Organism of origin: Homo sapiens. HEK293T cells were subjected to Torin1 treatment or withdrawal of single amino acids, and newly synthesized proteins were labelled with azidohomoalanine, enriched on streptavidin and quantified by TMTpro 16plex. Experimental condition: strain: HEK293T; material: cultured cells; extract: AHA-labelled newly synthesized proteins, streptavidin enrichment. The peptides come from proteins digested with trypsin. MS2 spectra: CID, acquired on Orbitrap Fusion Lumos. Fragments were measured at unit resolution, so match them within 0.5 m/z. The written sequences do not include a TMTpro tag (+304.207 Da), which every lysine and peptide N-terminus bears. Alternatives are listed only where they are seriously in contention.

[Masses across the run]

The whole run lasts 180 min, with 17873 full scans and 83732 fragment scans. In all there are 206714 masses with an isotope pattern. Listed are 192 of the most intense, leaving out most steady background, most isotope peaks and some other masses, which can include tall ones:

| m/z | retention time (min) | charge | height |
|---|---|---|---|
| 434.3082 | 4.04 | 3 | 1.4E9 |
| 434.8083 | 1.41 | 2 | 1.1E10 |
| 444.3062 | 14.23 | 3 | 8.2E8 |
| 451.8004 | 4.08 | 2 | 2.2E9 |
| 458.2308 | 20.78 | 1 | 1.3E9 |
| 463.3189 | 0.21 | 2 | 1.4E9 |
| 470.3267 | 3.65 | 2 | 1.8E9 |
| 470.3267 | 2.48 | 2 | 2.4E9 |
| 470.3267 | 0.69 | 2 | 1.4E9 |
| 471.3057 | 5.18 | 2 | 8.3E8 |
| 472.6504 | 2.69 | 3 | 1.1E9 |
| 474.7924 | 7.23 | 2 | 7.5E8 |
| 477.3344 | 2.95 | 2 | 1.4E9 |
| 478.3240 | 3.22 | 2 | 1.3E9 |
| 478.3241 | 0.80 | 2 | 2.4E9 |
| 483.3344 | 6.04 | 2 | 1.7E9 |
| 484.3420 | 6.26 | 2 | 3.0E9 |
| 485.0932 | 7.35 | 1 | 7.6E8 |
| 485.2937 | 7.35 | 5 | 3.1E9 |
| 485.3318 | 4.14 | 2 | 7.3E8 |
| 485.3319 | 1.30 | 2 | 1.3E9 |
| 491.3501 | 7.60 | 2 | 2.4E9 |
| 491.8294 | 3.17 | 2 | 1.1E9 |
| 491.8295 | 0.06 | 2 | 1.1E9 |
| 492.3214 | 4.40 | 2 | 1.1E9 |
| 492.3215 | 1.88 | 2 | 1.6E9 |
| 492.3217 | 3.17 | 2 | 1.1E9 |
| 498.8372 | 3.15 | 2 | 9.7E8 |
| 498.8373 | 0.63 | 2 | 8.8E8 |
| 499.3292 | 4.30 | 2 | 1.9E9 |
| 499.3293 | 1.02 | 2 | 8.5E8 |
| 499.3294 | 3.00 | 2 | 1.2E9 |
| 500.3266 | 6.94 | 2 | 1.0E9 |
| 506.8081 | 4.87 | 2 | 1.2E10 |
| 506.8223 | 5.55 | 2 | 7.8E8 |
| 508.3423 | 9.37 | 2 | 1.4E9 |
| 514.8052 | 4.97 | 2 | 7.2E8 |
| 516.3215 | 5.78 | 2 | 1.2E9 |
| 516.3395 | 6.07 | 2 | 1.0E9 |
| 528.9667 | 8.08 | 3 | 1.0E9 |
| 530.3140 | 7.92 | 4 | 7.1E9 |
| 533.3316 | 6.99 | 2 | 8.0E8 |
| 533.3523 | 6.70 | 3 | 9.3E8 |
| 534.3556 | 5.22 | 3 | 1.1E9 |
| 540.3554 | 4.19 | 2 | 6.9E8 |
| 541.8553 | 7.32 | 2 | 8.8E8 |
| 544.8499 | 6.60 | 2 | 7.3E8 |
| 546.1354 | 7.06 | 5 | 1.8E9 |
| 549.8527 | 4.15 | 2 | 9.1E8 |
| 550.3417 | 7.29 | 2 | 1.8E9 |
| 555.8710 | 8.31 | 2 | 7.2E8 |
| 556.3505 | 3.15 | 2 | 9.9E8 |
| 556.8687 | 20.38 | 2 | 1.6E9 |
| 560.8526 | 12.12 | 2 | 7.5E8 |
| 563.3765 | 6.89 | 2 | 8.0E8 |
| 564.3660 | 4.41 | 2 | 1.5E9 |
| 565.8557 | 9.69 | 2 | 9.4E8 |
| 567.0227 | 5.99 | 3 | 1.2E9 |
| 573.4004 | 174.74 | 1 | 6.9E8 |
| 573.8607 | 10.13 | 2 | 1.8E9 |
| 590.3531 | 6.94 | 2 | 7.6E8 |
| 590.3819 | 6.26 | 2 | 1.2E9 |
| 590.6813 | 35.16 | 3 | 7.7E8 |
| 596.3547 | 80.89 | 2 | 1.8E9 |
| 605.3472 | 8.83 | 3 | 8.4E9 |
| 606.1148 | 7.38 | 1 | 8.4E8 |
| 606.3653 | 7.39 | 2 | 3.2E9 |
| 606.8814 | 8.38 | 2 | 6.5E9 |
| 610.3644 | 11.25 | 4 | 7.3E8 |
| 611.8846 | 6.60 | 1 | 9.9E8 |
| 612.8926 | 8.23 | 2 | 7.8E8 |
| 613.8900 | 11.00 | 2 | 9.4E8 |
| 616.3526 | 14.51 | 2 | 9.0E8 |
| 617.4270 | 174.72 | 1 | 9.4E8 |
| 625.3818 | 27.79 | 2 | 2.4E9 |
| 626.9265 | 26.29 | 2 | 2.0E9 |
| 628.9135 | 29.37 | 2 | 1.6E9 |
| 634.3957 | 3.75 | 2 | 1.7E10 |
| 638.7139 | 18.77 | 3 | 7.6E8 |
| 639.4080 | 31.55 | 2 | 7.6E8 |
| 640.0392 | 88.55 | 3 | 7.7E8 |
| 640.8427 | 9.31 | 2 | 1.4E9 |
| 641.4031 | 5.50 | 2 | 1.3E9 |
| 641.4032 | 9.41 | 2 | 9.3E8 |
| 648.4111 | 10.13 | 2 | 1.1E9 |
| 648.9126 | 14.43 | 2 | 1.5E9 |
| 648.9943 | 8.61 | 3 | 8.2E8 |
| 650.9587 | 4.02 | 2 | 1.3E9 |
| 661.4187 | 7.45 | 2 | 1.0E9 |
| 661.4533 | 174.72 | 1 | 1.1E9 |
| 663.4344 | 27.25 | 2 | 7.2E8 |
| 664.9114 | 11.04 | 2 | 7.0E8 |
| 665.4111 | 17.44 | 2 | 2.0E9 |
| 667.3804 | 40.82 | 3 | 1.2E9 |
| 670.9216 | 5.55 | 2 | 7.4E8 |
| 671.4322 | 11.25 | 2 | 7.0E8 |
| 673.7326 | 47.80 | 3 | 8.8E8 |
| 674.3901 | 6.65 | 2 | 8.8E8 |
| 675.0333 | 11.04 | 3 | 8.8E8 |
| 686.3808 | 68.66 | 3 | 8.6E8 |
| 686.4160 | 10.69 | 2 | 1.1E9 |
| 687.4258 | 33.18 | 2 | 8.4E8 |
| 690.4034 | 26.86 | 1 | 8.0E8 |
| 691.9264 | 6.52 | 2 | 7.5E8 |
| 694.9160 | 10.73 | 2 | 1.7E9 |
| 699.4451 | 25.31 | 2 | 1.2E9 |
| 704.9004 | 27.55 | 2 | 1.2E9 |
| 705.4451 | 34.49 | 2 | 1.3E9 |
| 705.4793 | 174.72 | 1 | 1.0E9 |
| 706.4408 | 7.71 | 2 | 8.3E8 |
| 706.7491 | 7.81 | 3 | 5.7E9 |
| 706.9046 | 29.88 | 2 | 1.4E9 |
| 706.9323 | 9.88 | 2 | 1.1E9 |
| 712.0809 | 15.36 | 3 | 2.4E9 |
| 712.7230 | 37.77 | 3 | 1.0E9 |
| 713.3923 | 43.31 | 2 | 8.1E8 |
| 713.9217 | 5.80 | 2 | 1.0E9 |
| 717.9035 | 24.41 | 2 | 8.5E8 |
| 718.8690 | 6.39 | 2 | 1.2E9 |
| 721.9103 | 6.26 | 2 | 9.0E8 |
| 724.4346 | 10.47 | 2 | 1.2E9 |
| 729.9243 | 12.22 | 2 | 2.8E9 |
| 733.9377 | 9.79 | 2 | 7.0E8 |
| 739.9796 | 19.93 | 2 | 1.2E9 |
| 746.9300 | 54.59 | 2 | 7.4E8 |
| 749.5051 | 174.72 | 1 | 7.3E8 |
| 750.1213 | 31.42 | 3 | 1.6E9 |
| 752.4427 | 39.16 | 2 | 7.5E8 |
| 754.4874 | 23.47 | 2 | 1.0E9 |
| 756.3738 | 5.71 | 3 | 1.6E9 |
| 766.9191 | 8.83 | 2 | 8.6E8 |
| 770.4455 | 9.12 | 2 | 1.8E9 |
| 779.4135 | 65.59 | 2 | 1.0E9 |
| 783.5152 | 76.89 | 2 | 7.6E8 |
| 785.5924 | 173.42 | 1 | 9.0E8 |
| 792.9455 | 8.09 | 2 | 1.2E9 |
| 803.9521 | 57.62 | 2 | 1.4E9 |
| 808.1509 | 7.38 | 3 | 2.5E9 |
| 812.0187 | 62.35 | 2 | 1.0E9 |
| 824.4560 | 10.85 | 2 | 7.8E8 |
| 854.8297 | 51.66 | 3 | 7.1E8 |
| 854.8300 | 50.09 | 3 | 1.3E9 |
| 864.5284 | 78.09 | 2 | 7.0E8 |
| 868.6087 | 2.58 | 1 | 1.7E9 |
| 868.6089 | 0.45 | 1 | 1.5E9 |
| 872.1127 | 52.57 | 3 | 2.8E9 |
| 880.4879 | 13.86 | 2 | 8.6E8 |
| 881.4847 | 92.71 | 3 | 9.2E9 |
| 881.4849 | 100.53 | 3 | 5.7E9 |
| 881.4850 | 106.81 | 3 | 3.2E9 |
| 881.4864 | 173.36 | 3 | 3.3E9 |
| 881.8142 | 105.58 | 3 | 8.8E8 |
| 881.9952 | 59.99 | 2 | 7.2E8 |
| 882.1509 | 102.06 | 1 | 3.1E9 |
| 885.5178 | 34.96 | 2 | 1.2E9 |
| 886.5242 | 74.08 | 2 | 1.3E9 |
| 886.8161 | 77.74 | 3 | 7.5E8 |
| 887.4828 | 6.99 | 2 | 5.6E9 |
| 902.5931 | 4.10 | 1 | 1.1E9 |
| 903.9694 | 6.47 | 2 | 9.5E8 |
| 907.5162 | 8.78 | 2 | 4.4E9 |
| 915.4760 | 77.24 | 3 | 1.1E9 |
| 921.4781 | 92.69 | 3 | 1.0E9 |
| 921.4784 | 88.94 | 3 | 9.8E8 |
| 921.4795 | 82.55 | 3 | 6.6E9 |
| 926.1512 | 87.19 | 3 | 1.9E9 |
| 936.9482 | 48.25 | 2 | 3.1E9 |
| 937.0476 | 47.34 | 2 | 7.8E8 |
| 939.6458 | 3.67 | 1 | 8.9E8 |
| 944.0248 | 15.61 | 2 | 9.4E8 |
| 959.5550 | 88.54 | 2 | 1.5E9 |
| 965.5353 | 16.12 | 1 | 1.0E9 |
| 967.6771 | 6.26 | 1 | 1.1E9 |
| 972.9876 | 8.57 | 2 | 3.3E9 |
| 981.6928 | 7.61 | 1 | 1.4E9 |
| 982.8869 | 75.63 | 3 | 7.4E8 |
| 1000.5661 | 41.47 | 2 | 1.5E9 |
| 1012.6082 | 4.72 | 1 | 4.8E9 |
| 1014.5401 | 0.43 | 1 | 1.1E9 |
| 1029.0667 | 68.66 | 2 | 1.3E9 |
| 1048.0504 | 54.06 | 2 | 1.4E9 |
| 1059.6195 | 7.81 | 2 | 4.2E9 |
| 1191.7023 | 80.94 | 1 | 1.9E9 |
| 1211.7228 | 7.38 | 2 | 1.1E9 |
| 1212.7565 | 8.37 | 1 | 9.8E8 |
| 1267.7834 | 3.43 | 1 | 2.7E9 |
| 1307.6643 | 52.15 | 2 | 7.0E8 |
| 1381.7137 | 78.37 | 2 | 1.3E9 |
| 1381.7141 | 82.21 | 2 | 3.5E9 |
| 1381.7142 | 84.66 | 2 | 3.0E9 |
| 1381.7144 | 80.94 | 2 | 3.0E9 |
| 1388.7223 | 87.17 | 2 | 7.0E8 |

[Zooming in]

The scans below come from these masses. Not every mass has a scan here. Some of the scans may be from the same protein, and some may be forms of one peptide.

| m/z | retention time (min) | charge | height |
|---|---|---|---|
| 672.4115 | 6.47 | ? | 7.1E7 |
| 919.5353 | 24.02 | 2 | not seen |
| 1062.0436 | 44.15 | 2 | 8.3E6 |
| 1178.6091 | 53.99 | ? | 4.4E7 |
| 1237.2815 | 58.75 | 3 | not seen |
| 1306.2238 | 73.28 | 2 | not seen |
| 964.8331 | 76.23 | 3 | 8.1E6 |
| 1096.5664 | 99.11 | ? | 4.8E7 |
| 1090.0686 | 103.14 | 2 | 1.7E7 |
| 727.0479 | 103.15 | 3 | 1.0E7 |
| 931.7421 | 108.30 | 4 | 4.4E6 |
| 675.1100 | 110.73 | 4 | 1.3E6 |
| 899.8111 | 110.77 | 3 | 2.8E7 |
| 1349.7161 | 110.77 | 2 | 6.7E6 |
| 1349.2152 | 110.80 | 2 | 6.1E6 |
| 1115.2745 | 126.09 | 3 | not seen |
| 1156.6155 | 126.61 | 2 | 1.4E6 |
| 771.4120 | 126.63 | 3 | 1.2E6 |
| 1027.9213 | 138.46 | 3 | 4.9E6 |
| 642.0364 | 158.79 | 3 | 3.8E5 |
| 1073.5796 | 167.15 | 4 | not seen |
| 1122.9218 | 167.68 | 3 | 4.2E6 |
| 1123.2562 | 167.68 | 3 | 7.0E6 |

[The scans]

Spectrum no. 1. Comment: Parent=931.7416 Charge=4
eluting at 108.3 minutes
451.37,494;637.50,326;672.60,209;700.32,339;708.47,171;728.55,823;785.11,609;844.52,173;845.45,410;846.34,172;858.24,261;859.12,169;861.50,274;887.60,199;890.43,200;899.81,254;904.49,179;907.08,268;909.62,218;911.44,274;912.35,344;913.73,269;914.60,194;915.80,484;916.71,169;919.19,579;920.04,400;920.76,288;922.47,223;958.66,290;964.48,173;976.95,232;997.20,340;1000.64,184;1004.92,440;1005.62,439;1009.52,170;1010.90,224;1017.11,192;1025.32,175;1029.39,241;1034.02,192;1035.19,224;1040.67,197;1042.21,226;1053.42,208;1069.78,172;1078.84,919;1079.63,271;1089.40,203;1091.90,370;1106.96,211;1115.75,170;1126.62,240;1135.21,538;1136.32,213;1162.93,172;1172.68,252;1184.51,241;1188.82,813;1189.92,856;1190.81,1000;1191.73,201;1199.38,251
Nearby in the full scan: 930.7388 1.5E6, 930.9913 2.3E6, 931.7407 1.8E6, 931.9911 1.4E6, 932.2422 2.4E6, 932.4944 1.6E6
Candidate sequences:
1. TFFPEYTHQLFGDDETAFGYKGLK (prob. 99%)
Interpreted peaks:
451.37 → y1
637.50 → y6^2
700.32 → b3
728.55 → b9^2
785.11 → b10^2
919.19 → y11^2
976.95 → y12^2 or y20^3
1004.92 → y13^2
1078.84 → y14^2
1089.40 → b6
1135.21 → y15^2
1172.68 → b7-H2O
1199.38 → y16^2

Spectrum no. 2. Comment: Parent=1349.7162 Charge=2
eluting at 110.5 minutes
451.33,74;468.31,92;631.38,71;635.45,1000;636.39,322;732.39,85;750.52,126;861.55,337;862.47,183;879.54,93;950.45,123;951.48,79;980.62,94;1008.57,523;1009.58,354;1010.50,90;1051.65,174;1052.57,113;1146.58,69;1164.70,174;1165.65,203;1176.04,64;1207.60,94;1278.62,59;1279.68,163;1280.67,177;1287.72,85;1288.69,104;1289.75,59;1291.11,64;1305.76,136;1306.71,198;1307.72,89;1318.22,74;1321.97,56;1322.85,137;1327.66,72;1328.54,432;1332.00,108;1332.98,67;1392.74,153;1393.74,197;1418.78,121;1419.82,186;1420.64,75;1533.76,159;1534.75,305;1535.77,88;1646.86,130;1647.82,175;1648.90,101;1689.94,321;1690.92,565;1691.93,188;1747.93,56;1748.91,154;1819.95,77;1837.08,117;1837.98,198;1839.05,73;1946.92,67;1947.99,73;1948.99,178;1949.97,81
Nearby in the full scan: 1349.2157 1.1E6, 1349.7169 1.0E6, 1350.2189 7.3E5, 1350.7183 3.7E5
Candidate sequences:
1. YYTEFPTVLDITAEDPSK picked at isotope +1 (prob. 99%)
Interpreted peaks:
451.33 → y1
468.31 → b1
631.38 → b2
635.45 → y3
636.39 → y3 isotope
732.39 → b3
750.52 → y4
861.55 → b4
879.54 → y5
950.45 → y6
951.48 → y6 isotope
980.62 → a5
1008.57 → b5
1009.58 → b5 isotope
1051.65 → y7
1052.57 → y7 isotope
1146.58 → y8-H2O
1164.70 → y8
1279.68 → y9
1287.72 → b8-H2O
1288.69 → b8-NH3
1289.75 → b8-NH3 isotope
1305.76 → b8
1392.74 → y10
1418.78 → b9
1533.76 → b10
1646.86 → b11
1689.94 → y13
1747.93 → b12
1819.95 → y14-NH3
1837.08 → y14
1948.99 → y15-NH3
1949.97 → y15-NH3 isotope

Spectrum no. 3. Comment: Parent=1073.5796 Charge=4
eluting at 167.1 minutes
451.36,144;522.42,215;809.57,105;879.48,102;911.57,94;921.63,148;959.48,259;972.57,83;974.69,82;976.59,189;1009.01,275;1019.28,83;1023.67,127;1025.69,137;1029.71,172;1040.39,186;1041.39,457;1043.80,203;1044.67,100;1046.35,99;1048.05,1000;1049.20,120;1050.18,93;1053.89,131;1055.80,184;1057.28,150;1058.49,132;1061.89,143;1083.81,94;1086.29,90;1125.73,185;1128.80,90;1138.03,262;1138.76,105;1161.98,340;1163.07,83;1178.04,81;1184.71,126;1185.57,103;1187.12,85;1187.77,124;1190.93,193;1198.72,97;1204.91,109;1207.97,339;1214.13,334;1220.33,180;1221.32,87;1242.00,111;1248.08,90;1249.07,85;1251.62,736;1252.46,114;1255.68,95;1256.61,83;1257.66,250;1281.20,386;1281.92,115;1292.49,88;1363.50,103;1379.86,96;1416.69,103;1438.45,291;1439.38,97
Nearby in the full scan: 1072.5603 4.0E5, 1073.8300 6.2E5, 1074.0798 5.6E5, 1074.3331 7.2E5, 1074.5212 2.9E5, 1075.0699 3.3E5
Candidate sequences:
1. AQELLLILDEYWQNHPELHDIPIYYASSLAK (prob. 98%)
Interpreted peaks:
451.36 → y1
522.42 → y2
809.57 → y5
972.57 → b6
1043.80 → y7
1044.67 → y7 isotope
1086.29 → b15^2
1161.98 → b26^3
1187.12 → y18^2
1198.72 → b8
1255.68 → b18^2
1281.20 → b30^3
1438.45 → b21^2

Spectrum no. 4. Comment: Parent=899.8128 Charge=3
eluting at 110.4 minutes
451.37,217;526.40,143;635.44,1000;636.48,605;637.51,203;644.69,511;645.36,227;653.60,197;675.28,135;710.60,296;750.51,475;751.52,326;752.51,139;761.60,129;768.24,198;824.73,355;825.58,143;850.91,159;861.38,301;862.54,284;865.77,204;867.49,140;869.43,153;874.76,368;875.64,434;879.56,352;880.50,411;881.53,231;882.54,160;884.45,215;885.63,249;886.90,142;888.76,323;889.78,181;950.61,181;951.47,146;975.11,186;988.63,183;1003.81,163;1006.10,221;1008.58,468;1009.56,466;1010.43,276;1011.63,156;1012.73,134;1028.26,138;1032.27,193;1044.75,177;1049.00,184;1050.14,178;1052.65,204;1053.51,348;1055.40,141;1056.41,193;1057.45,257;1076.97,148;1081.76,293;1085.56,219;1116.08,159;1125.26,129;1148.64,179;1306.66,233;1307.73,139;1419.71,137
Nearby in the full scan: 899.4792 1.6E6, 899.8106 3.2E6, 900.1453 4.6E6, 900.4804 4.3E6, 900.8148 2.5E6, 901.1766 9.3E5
Candidate sequences:
1. YYTEFPTVLDITAEDPSK (prob. 99%)
Interpreted peaks:
451.37 → y1
526.40 → y7^2
635.44 → y3
750.51 → y4
861.38 → b4
874.76 → b12^2
879.56 → y5
950.61 → y6
1008.58 → b5
1032.27 → b15^2

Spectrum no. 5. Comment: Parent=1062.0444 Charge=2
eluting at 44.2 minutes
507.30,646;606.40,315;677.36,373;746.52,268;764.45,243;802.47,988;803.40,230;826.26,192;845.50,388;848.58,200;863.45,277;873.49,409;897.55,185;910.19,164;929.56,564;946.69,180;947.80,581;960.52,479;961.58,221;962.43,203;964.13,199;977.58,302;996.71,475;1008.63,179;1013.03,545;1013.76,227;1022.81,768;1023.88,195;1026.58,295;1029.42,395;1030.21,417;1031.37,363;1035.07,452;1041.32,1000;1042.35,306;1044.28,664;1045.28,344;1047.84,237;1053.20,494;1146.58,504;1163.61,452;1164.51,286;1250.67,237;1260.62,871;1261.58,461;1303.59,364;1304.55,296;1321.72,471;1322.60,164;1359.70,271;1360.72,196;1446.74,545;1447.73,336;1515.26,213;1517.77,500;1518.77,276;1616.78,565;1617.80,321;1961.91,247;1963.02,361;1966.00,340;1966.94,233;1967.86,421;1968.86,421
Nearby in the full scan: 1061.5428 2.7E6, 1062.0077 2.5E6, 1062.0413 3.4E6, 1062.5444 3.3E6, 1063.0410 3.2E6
Candidate sequences:
1. SDVASVNWSAPSQAFPR (prob. 99%)
Interpreted peaks:
507.30 → b2
606.40 → b3
677.36 → b4
746.52 → b5-H2O
764.45 → b5
802.47 → y7
803.40 → y7 isotope
845.50 → b6-H2O
863.45 → b6
873.49 → y8
960.52 → y9
961.58 → y9 isotope
977.58 → b7
1053.20 → prec-H2O^2
1146.58 → y10
1163.61 → b8
1164.51 → b8 isotope
1250.67 → b9
1260.62 → y11
1261.58 → y11 isotope
1321.72 → b10
1322.60 → b10 isotope
1359.70 → y12
1360.72 → y12 isotope
1446.74 → y13
1447.73 → y13 isotope
1517.77 → y14
1518.77 → y14 isotope
1616.78 → y15
1617.80 → y15 isotope

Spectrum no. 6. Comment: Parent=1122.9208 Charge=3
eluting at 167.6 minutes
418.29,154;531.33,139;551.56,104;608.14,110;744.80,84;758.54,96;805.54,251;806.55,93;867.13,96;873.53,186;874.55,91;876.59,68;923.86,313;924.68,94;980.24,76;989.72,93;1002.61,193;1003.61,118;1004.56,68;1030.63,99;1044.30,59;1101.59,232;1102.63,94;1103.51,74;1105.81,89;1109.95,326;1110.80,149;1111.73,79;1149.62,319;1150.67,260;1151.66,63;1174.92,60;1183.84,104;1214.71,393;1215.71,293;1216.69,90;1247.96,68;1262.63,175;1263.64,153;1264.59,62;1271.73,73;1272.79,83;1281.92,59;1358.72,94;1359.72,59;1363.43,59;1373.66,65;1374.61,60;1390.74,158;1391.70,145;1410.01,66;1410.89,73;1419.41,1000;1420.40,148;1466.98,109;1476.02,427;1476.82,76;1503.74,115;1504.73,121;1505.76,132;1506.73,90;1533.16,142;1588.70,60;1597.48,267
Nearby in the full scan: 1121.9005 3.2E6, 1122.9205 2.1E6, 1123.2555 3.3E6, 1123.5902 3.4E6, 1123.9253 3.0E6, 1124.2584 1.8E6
Candidate sequences:
1. GIQSDPQALGSFSGTLLQIFEDNLLNER (prob. 99%)
Interpreted peaks:
418.29 → y3
531.33 → y4
551.56 → b8^2
758.54 → y6
805.54 → b5
806.55 → b5 isotope
867.13 → b15-H2O^2
873.53 → y7
923.86 → b16-H2O^2
980.24 → b17-H2O^2
1002.61 → y8 or a7
1030.63 → b7
1044.30 → b18-H2O^2
1101.59 → b8
1102.63 → b8 isotope
1109.95 → b19^2
1149.62 → y9
1150.67 → y9 isotope
1214.71 → b9
1215.71 → b9 isotope
1247.96 → b21^2
1262.63 → y10
1263.64 → y10 isotope
1271.73 → b10
1272.79 → y23-H2O^2
1281.92 → y23^2
1358.72 → b11
1359.72 → b11 isotope
1390.74 → y11
1391.70 → y11 isotope
1410.01 → b24-H2O^2
1503.74 → y12
1504.73 → y12 isotope
1505.76 → b12
1506.73 → b12 isotope

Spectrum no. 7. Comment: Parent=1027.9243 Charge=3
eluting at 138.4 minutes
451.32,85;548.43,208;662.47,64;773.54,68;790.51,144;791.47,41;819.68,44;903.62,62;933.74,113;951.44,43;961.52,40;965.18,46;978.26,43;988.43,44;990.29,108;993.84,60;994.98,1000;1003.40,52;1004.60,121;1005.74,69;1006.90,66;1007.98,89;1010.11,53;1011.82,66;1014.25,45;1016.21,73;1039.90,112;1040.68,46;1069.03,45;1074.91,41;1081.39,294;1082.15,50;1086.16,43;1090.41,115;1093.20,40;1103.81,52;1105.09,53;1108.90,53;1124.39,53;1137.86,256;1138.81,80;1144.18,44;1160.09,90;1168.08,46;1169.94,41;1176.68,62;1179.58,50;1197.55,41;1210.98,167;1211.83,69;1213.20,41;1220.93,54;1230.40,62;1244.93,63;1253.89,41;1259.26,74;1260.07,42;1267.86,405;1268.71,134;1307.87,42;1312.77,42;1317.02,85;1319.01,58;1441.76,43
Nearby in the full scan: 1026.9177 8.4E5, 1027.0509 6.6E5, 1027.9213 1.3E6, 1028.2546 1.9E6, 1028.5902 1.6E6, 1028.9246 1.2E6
Candidate sequences:
1. LFPHEVADVEPVLDLVTIQNPK (prob. 90%)
Interpreted peaks:
451.32 → y1
548.43 → y2
790.51 → y4
791.47 → y4 isotope
819.68 → b12^2
903.62 → y5
933.74 → b14^2
990.29 → b15^2
1004.60 → y6
1005.74 → y6 isotope
1039.90 → b16^2
1081.39 → b17-H2O^2
1090.41 → b17^2
1103.81 → y7
1137.86 → b18-H2O^2
1210.98 → b19^2 or y19^2
1267.86 → b20^2
1312.77 → b9
1441.76 → b10

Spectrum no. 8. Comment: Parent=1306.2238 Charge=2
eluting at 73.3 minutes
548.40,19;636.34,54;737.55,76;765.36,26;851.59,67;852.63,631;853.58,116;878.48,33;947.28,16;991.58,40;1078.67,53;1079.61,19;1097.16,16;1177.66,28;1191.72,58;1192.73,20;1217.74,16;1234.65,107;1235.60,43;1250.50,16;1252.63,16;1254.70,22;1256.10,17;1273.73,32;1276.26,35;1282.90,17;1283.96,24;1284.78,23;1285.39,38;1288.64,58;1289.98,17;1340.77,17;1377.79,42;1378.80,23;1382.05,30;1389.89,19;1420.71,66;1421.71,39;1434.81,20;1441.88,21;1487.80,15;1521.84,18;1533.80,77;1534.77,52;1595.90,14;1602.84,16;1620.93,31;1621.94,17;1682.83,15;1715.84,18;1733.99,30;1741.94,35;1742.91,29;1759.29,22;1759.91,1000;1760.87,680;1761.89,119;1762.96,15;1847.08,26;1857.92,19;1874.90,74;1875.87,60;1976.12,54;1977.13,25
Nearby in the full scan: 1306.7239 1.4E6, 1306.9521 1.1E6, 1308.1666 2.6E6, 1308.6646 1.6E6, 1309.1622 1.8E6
Candidate sequences:
1. KDPELWGSVLLESNPYR (prob. 99%)
Interpreted peaks:
636.34 → y5
737.55 → b1
765.36 → y6
852.63 → b2
853.58 → b2 isotope
878.48 → y7
991.58 → y8
1078.67 → b4
1079.61 → b4 isotope
1177.66 → y10
1191.72 → b5
1192.73 → b5 isotope
1234.65 → y11
1235.60 → y11 isotope
1377.79 → b6
1378.80 → b6 isotope
1420.71 → y12
1421.71 → y12 isotope
1434.81 → b7
1521.84 → b8
1533.80 → y13
1534.77 → y13 isotope
1620.93 → b9
1621.94 → b9 isotope
1733.99 → b10
1741.94 → y15-H2O
1759.91 → y15
1760.87 → y15 isotope
1847.08 → b11
1874.90 → y16
1875.87 → y16 isotope
1976.12 → b12
1977.13 → b12 isotope

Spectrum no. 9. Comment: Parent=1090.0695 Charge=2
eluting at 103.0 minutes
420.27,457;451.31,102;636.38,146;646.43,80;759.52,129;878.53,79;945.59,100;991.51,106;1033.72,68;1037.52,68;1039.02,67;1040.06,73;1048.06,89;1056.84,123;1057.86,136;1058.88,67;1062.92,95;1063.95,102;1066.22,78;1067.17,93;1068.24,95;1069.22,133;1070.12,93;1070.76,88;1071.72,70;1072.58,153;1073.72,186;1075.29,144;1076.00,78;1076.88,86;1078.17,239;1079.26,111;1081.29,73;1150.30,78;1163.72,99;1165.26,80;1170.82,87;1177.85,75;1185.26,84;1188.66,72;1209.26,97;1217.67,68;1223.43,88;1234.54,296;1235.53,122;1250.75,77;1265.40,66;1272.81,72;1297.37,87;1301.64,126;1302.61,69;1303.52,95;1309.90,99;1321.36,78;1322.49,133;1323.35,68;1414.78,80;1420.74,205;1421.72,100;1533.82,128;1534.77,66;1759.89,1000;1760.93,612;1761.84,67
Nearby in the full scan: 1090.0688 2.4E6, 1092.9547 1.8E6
Relative to scan 8, the neutral mass is about 432.31 Da lighter. The peaks in common include scan 8's y5, y7, y8, y11, y12, y13 and y15. Shifted by that mass: that scan's b2 to 420.27 (b1 here), b4 to 646.43 (b3 here), b5 to 759.52 (b4 here), b6 to 945.59 (b5 here), b9 to 1188.66 (b8 here).
Candidate sequences:
1. DPELWGSVLLESNPYR (prob. 99%)
Interpreted peaks:
420.27 → b1
636.38 → y5
646.43 → b3
759.52 → b4
878.53 → y7
945.59 → b5
991.51 → y8
1072.58 → y9-H2O or b7-NH3
1081.29 → prec-H2O^2
1188.66 → b8
1217.67 → y11-NH3
1234.54 → y11
1235.53 → y11 isotope
1301.64 → b9
1302.61 → b9 isotope
1414.78 → b10
1420.74 → y12
1421.72 → y12 isotope
1533.82 → y13
1534.77 → y13 isotope
1759.89 → y15
1760.93 → y15 isotope

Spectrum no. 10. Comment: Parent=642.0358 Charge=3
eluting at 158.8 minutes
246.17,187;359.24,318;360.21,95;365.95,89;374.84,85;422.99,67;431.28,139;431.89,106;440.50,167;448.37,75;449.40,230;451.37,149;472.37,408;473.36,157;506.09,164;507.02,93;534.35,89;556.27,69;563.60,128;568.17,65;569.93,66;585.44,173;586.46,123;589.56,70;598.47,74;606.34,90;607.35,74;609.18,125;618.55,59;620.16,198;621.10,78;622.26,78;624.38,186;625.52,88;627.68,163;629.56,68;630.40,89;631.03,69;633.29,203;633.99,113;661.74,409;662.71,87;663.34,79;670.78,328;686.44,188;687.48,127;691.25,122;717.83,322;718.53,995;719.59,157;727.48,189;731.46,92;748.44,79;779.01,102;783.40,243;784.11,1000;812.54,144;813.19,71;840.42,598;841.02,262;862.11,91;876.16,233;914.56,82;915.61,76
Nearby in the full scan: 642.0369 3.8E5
Candidate sequences:
1. AAMTSLMDLTLLLAR (prob. 90%)
Interpreted peaks:
246.17 → y2
359.24 → y3
360.21 → y3 isotope
472.37 → y4
473.36 → y4 isotope
585.44 → y5
670.78 → b10^2
686.44 → y6
717.83 → b11-H2O^2
748.44 → b5-H2O
783.40 → b12^2
840.42 → b13^2
914.56 → y8

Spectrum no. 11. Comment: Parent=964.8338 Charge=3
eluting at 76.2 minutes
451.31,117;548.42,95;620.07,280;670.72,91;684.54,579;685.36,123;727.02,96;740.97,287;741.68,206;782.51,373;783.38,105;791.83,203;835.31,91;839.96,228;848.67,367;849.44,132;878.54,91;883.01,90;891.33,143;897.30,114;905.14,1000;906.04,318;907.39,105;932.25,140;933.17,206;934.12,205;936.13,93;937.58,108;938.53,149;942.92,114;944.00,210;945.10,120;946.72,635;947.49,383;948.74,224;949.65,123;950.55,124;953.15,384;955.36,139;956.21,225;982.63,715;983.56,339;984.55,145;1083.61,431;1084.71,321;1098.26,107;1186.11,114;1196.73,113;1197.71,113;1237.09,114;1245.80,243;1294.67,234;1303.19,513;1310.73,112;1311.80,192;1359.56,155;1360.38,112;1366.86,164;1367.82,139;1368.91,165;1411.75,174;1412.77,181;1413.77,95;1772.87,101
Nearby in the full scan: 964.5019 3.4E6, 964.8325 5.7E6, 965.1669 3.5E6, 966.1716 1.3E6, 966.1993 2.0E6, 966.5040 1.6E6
Candidate sequences:
1. NFYNEHEEITN(deam)LTPQQLIDLR (prob. 35%)
2. N(deam)FYNEHEEITNLTPQQLIDLR (prob. 35%)
3. NFYN(deam)EHEEITNLTPQQLIDLR (prob. 10%)
4. NFYNEHEEITNLTPQQ(deam)LIDLR (prob. 5%)
Localization is not certain.
Interpreted peaks for the leading candidate:
548.42 → b2-H2O
620.07 → b7^2
684.54 → b8^2
740.97 → b9^2
782.51 → b10-H2O^2
791.83 → b10^2
839.96 → b11-H2O^2
848.67 → b11^2
905.14 → b12^2
955.36 → b5-NH3
956.21 → b13^2
982.63 → y8
983.56 → y8 isotope
1083.61 → y9
1084.71 → y9 isotope
1196.73 → y10
1245.80 → b18^2
1303.19 → b19^2
1311.80 → y11
1359.56 → b20^2
1412.77 → y12
1413.77 → y12 isotope

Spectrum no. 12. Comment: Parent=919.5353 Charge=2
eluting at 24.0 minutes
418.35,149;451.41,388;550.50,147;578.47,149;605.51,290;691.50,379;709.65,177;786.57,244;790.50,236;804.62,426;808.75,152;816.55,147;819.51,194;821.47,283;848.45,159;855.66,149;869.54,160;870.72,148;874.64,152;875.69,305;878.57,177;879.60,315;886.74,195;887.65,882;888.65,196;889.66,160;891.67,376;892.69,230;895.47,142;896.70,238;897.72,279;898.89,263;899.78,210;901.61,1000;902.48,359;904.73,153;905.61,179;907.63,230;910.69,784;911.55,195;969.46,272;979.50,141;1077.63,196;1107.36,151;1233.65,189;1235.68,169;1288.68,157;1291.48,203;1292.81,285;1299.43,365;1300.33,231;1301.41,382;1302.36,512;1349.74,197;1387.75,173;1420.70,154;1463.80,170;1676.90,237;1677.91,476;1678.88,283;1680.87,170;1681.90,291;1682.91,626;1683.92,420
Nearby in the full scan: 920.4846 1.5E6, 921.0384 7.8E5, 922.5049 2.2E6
Candidate sequences:
1. IETINFHEVK (prob. 90%)
Interpreted peaks:
418.35 → b1
451.41 → y1
550.50 → y2
816.55 → y4
875.69 → b5
910.69 → prec-H2O^2
1077.63 → y6
1288.68 → b8
1387.75 → b9
1420.70 → y9

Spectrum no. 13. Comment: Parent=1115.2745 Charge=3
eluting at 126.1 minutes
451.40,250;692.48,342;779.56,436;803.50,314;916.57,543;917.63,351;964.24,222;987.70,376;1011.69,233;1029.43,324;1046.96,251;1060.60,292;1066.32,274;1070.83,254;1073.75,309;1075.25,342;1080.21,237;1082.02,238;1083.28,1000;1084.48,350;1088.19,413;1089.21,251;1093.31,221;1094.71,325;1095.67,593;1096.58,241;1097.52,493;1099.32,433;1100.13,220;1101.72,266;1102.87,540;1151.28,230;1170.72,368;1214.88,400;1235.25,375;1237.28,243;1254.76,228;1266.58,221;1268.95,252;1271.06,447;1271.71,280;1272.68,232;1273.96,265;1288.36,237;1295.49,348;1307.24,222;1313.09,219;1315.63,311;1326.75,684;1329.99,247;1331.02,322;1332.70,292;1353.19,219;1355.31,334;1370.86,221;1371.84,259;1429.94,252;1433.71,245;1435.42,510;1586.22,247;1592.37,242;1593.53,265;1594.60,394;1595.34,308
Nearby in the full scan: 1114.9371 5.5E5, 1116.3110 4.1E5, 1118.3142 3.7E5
Candidate sequences:
1. VVQGDIGEAN(deam)EDVTQIVEILHSGPSK (prob. 50%)
2. VVQGDIGEANEDVTQ(deam)IVEILHSGPSK (prob. 20%)
3. VVQGDIGEANEDVTQIVEILHSGPSK picked at isotope +1 (prob. 10%)
Interpreted peaks for the leading candidate:
451.40 → y1
692.48 → y4
779.56 → y5
803.50 → b5
916.57 → y6 or b6
964.24 → y15^2
987.70 → b16^2
1011.69 → y7-H2O
1101.72 → b18^2
1214.88 → b20^2 or y20^2
1254.76 → y9-NH3
1271.06 → y21^2
1326.75 → b22^2
1355.31 → b23^2
1370.86 → y10

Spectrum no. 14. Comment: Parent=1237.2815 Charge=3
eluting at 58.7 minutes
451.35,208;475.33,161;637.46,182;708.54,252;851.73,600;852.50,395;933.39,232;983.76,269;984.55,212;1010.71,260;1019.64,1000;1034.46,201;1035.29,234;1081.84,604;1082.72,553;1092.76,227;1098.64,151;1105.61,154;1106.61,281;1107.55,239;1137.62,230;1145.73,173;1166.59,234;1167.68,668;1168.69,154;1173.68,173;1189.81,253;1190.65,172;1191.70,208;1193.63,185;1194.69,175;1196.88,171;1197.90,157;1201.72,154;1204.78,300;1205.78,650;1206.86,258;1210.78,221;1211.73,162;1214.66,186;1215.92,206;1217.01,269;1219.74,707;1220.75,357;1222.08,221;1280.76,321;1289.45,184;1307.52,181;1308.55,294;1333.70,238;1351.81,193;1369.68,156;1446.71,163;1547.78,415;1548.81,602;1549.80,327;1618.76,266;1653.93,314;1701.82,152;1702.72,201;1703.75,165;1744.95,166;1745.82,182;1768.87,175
Candidate sequences:
1. GIPGFGNTGNISGAPVTYPSAGAQGVNNTASGNNSR picked at isotope +1 (prob. 35%)
2. GIPGFGNTGN(deam)ISGAPVTYPSAGAQGVNNTASGNNSR (prob. 20%)
3. GIPGFGN(deam)TGNISGAPVTYPSAGAQGVNNTASGNNSR (prob. 15%)
Interpreted peaks for the leading candidate:
475.33 → b2
851.73 → y18^2
933.39 → y19^2
983.76 → y20^2
1034.46 → y10
1081.84 → y22^2
1105.61 → b9
1145.73 → y24^2
1191.70 → a10
1201.72 → b10-H2O
1219.74 → b10
1220.75 → b10 isotope
1446.71 → y15
1547.78 → b14
1701.82 → y18

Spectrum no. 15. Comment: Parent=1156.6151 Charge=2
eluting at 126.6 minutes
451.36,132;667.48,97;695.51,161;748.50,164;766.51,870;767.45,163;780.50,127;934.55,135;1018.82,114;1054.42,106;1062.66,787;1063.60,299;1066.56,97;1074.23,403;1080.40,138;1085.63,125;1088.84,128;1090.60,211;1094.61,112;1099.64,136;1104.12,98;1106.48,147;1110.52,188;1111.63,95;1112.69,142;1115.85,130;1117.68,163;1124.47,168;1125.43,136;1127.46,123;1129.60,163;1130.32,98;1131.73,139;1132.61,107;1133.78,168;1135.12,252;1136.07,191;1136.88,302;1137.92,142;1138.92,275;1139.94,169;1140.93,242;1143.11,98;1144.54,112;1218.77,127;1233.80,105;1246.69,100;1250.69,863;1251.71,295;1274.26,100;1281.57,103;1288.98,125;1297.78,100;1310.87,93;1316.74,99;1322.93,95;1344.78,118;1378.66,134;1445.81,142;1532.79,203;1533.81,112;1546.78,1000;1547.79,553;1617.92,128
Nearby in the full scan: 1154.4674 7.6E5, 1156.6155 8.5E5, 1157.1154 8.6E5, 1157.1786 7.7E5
Candidate sequences:
1. FQSVPAQPGQTSPLLQYF (prob. 90%)
Interpreted peaks:
667.48 → b3
748.50 → b4-H2O
766.51 → b4
767.45 → b4 isotope
780.50 → y6
934.55 → b6
1062.66 → b7
1063.60 → b7 isotope
1131.73 → a8
1250.69 → y11
1251.71 → y11 isotope
1316.74 → a10
1344.78 → b10
1378.66 → y12
1445.81 → b11
1532.79 → b12
1533.81 → b12 isotope
1546.78 → y14
1547.79 → y14 isotope

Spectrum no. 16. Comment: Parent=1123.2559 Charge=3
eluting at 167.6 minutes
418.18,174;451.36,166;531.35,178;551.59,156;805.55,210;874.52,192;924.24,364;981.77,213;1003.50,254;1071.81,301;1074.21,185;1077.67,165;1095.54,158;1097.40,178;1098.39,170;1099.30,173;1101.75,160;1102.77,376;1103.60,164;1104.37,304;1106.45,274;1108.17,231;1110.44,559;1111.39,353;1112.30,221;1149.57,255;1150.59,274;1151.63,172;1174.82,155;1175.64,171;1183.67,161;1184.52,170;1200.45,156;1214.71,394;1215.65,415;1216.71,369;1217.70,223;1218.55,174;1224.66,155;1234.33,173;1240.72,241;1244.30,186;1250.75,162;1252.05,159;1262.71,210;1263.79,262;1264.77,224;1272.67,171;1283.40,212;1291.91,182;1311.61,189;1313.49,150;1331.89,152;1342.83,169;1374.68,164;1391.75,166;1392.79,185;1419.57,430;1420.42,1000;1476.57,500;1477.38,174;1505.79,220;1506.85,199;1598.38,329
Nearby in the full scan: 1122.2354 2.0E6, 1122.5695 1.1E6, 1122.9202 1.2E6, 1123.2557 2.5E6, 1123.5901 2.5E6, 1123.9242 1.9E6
Candidate sequences:
1. GIQSDPQALGSFSGTLLQIFEDN(deam)LLNER (prob. 50%)
2. GIQSDPQALGSFSGTLLQ(deam)IFEDNLLNER (prob. 25%)
3. GIQSDPQ(deam)ALGSFSGTLLQIFEDNLLNER (prob. 5%)
Localization is not certain.
Interpreted peaks for the leading candidate:
418.18 → y3
531.35 → y4
805.55 → b5
874.52 → y7 or a6
1003.50 → y8
1077.67 → y19^2
1101.75 → b8
1150.59 → y9
1151.63 → y9 isotope
1214.71 → b9
1224.66 → y22-H2O^2
1263.79 → y10
1264.77 → y10 isotope
1391.75 → y11
1419.57 → b24^2
1505.79 → b12
1506.85 → b12 isotope

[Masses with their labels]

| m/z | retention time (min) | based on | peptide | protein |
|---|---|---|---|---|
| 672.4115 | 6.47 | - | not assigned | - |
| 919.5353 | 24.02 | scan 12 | IETINFHEVK | CPSF3 |
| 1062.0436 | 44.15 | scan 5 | SDVASVNWSAPSQAFPR | TBCD |
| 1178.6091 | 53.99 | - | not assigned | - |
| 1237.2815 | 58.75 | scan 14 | GIPGFGNTGNISGAPVTYPSAGAQGVNNTASGNNSR picked at isotope +1 (only a guess) | DDX42, if the peptide is right |
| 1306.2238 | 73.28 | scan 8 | KDPELWGSVLLESNPYR | CLTC |
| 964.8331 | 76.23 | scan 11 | NFYNEHEEITN(deam)LTPQQLIDLR (site uncertain) | DDX42 |
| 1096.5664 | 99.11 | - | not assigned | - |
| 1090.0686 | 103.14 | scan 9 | DPELWGSVLLESNPYR | CLTC |
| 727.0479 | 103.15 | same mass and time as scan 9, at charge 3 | DPELWGSVLLESNPYR | CLTC |
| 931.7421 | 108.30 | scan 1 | TFFPEYTHQLFGDDETAFGYKGLK | HAT1 |
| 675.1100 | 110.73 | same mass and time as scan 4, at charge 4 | YYTEFPTVLDITAEDPSK | HAT1 |
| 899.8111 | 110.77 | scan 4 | YYTEFPTVLDITAEDPSK | HAT1 |
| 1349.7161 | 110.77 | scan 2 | YYTEFPTVLDITAEDPSK picked at isotope +1 | HAT1 |
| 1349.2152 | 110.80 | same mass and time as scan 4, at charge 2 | YYTEFPTVLDITAEDPSK | HAT1 |
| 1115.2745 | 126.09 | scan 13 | VVQGDIGEAN(deam)EDVTQIVEILHSGPSK (only a guess) | DDX42, if the peptide is right |
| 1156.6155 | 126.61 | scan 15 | FQSVPAQPGQTSPLLQYF | CLTC |
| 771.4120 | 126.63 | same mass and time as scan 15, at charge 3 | FQSVPAQPGQTSPLLQYF | CLTC |
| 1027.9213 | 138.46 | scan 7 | LFPHEVADVEPVLDLVTIQNPK | TBCD |
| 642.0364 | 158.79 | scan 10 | AAMTSLMDLTLLLAR | TBCD |
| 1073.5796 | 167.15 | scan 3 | AQELLLILDEYWQNHPELHDIPIYYASSLAK | CPSF3 |
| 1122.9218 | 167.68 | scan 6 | GIQSDPQALGSFSGTLLQIFEDNLLNER | TBCD |
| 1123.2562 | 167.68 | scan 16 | GIQSDPQALGSFSGTLLQIFEDN(deam)LLNER (only a guess) | TBCD, if the peptide is right |

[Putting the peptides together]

- Scans 1, 2 and 4: 2 peptides of Histone acetyltransferase type B catalytic subunit (HAT1, O14929). These scans cover residues 50-73 and 263-280 of its 419 residues.
- Scans 3 and 12: 2 peptides of Cleavage and polyadenylation specificity factor subunit 3 (CPSF3, Q9UKF6). These scans cover residues 135-144 and 246-276 of its 684 residues.
- Scans 5, 6, 7 and 10: 4 peptides of Tubulin-specific chaperone D (TBCD, Q9BTW9). These scans cover residues 121-142, 874-888, 952-968 and 1011-1038 of its 1192 residues. Scan 16 may belong here too.
- Scans 8, 9 and 15: 3 peptides of Clathrin heavy chain 1 (CLTC, Q00610). These scans cover residues 401-418 and 951-967 of its 1675 residues.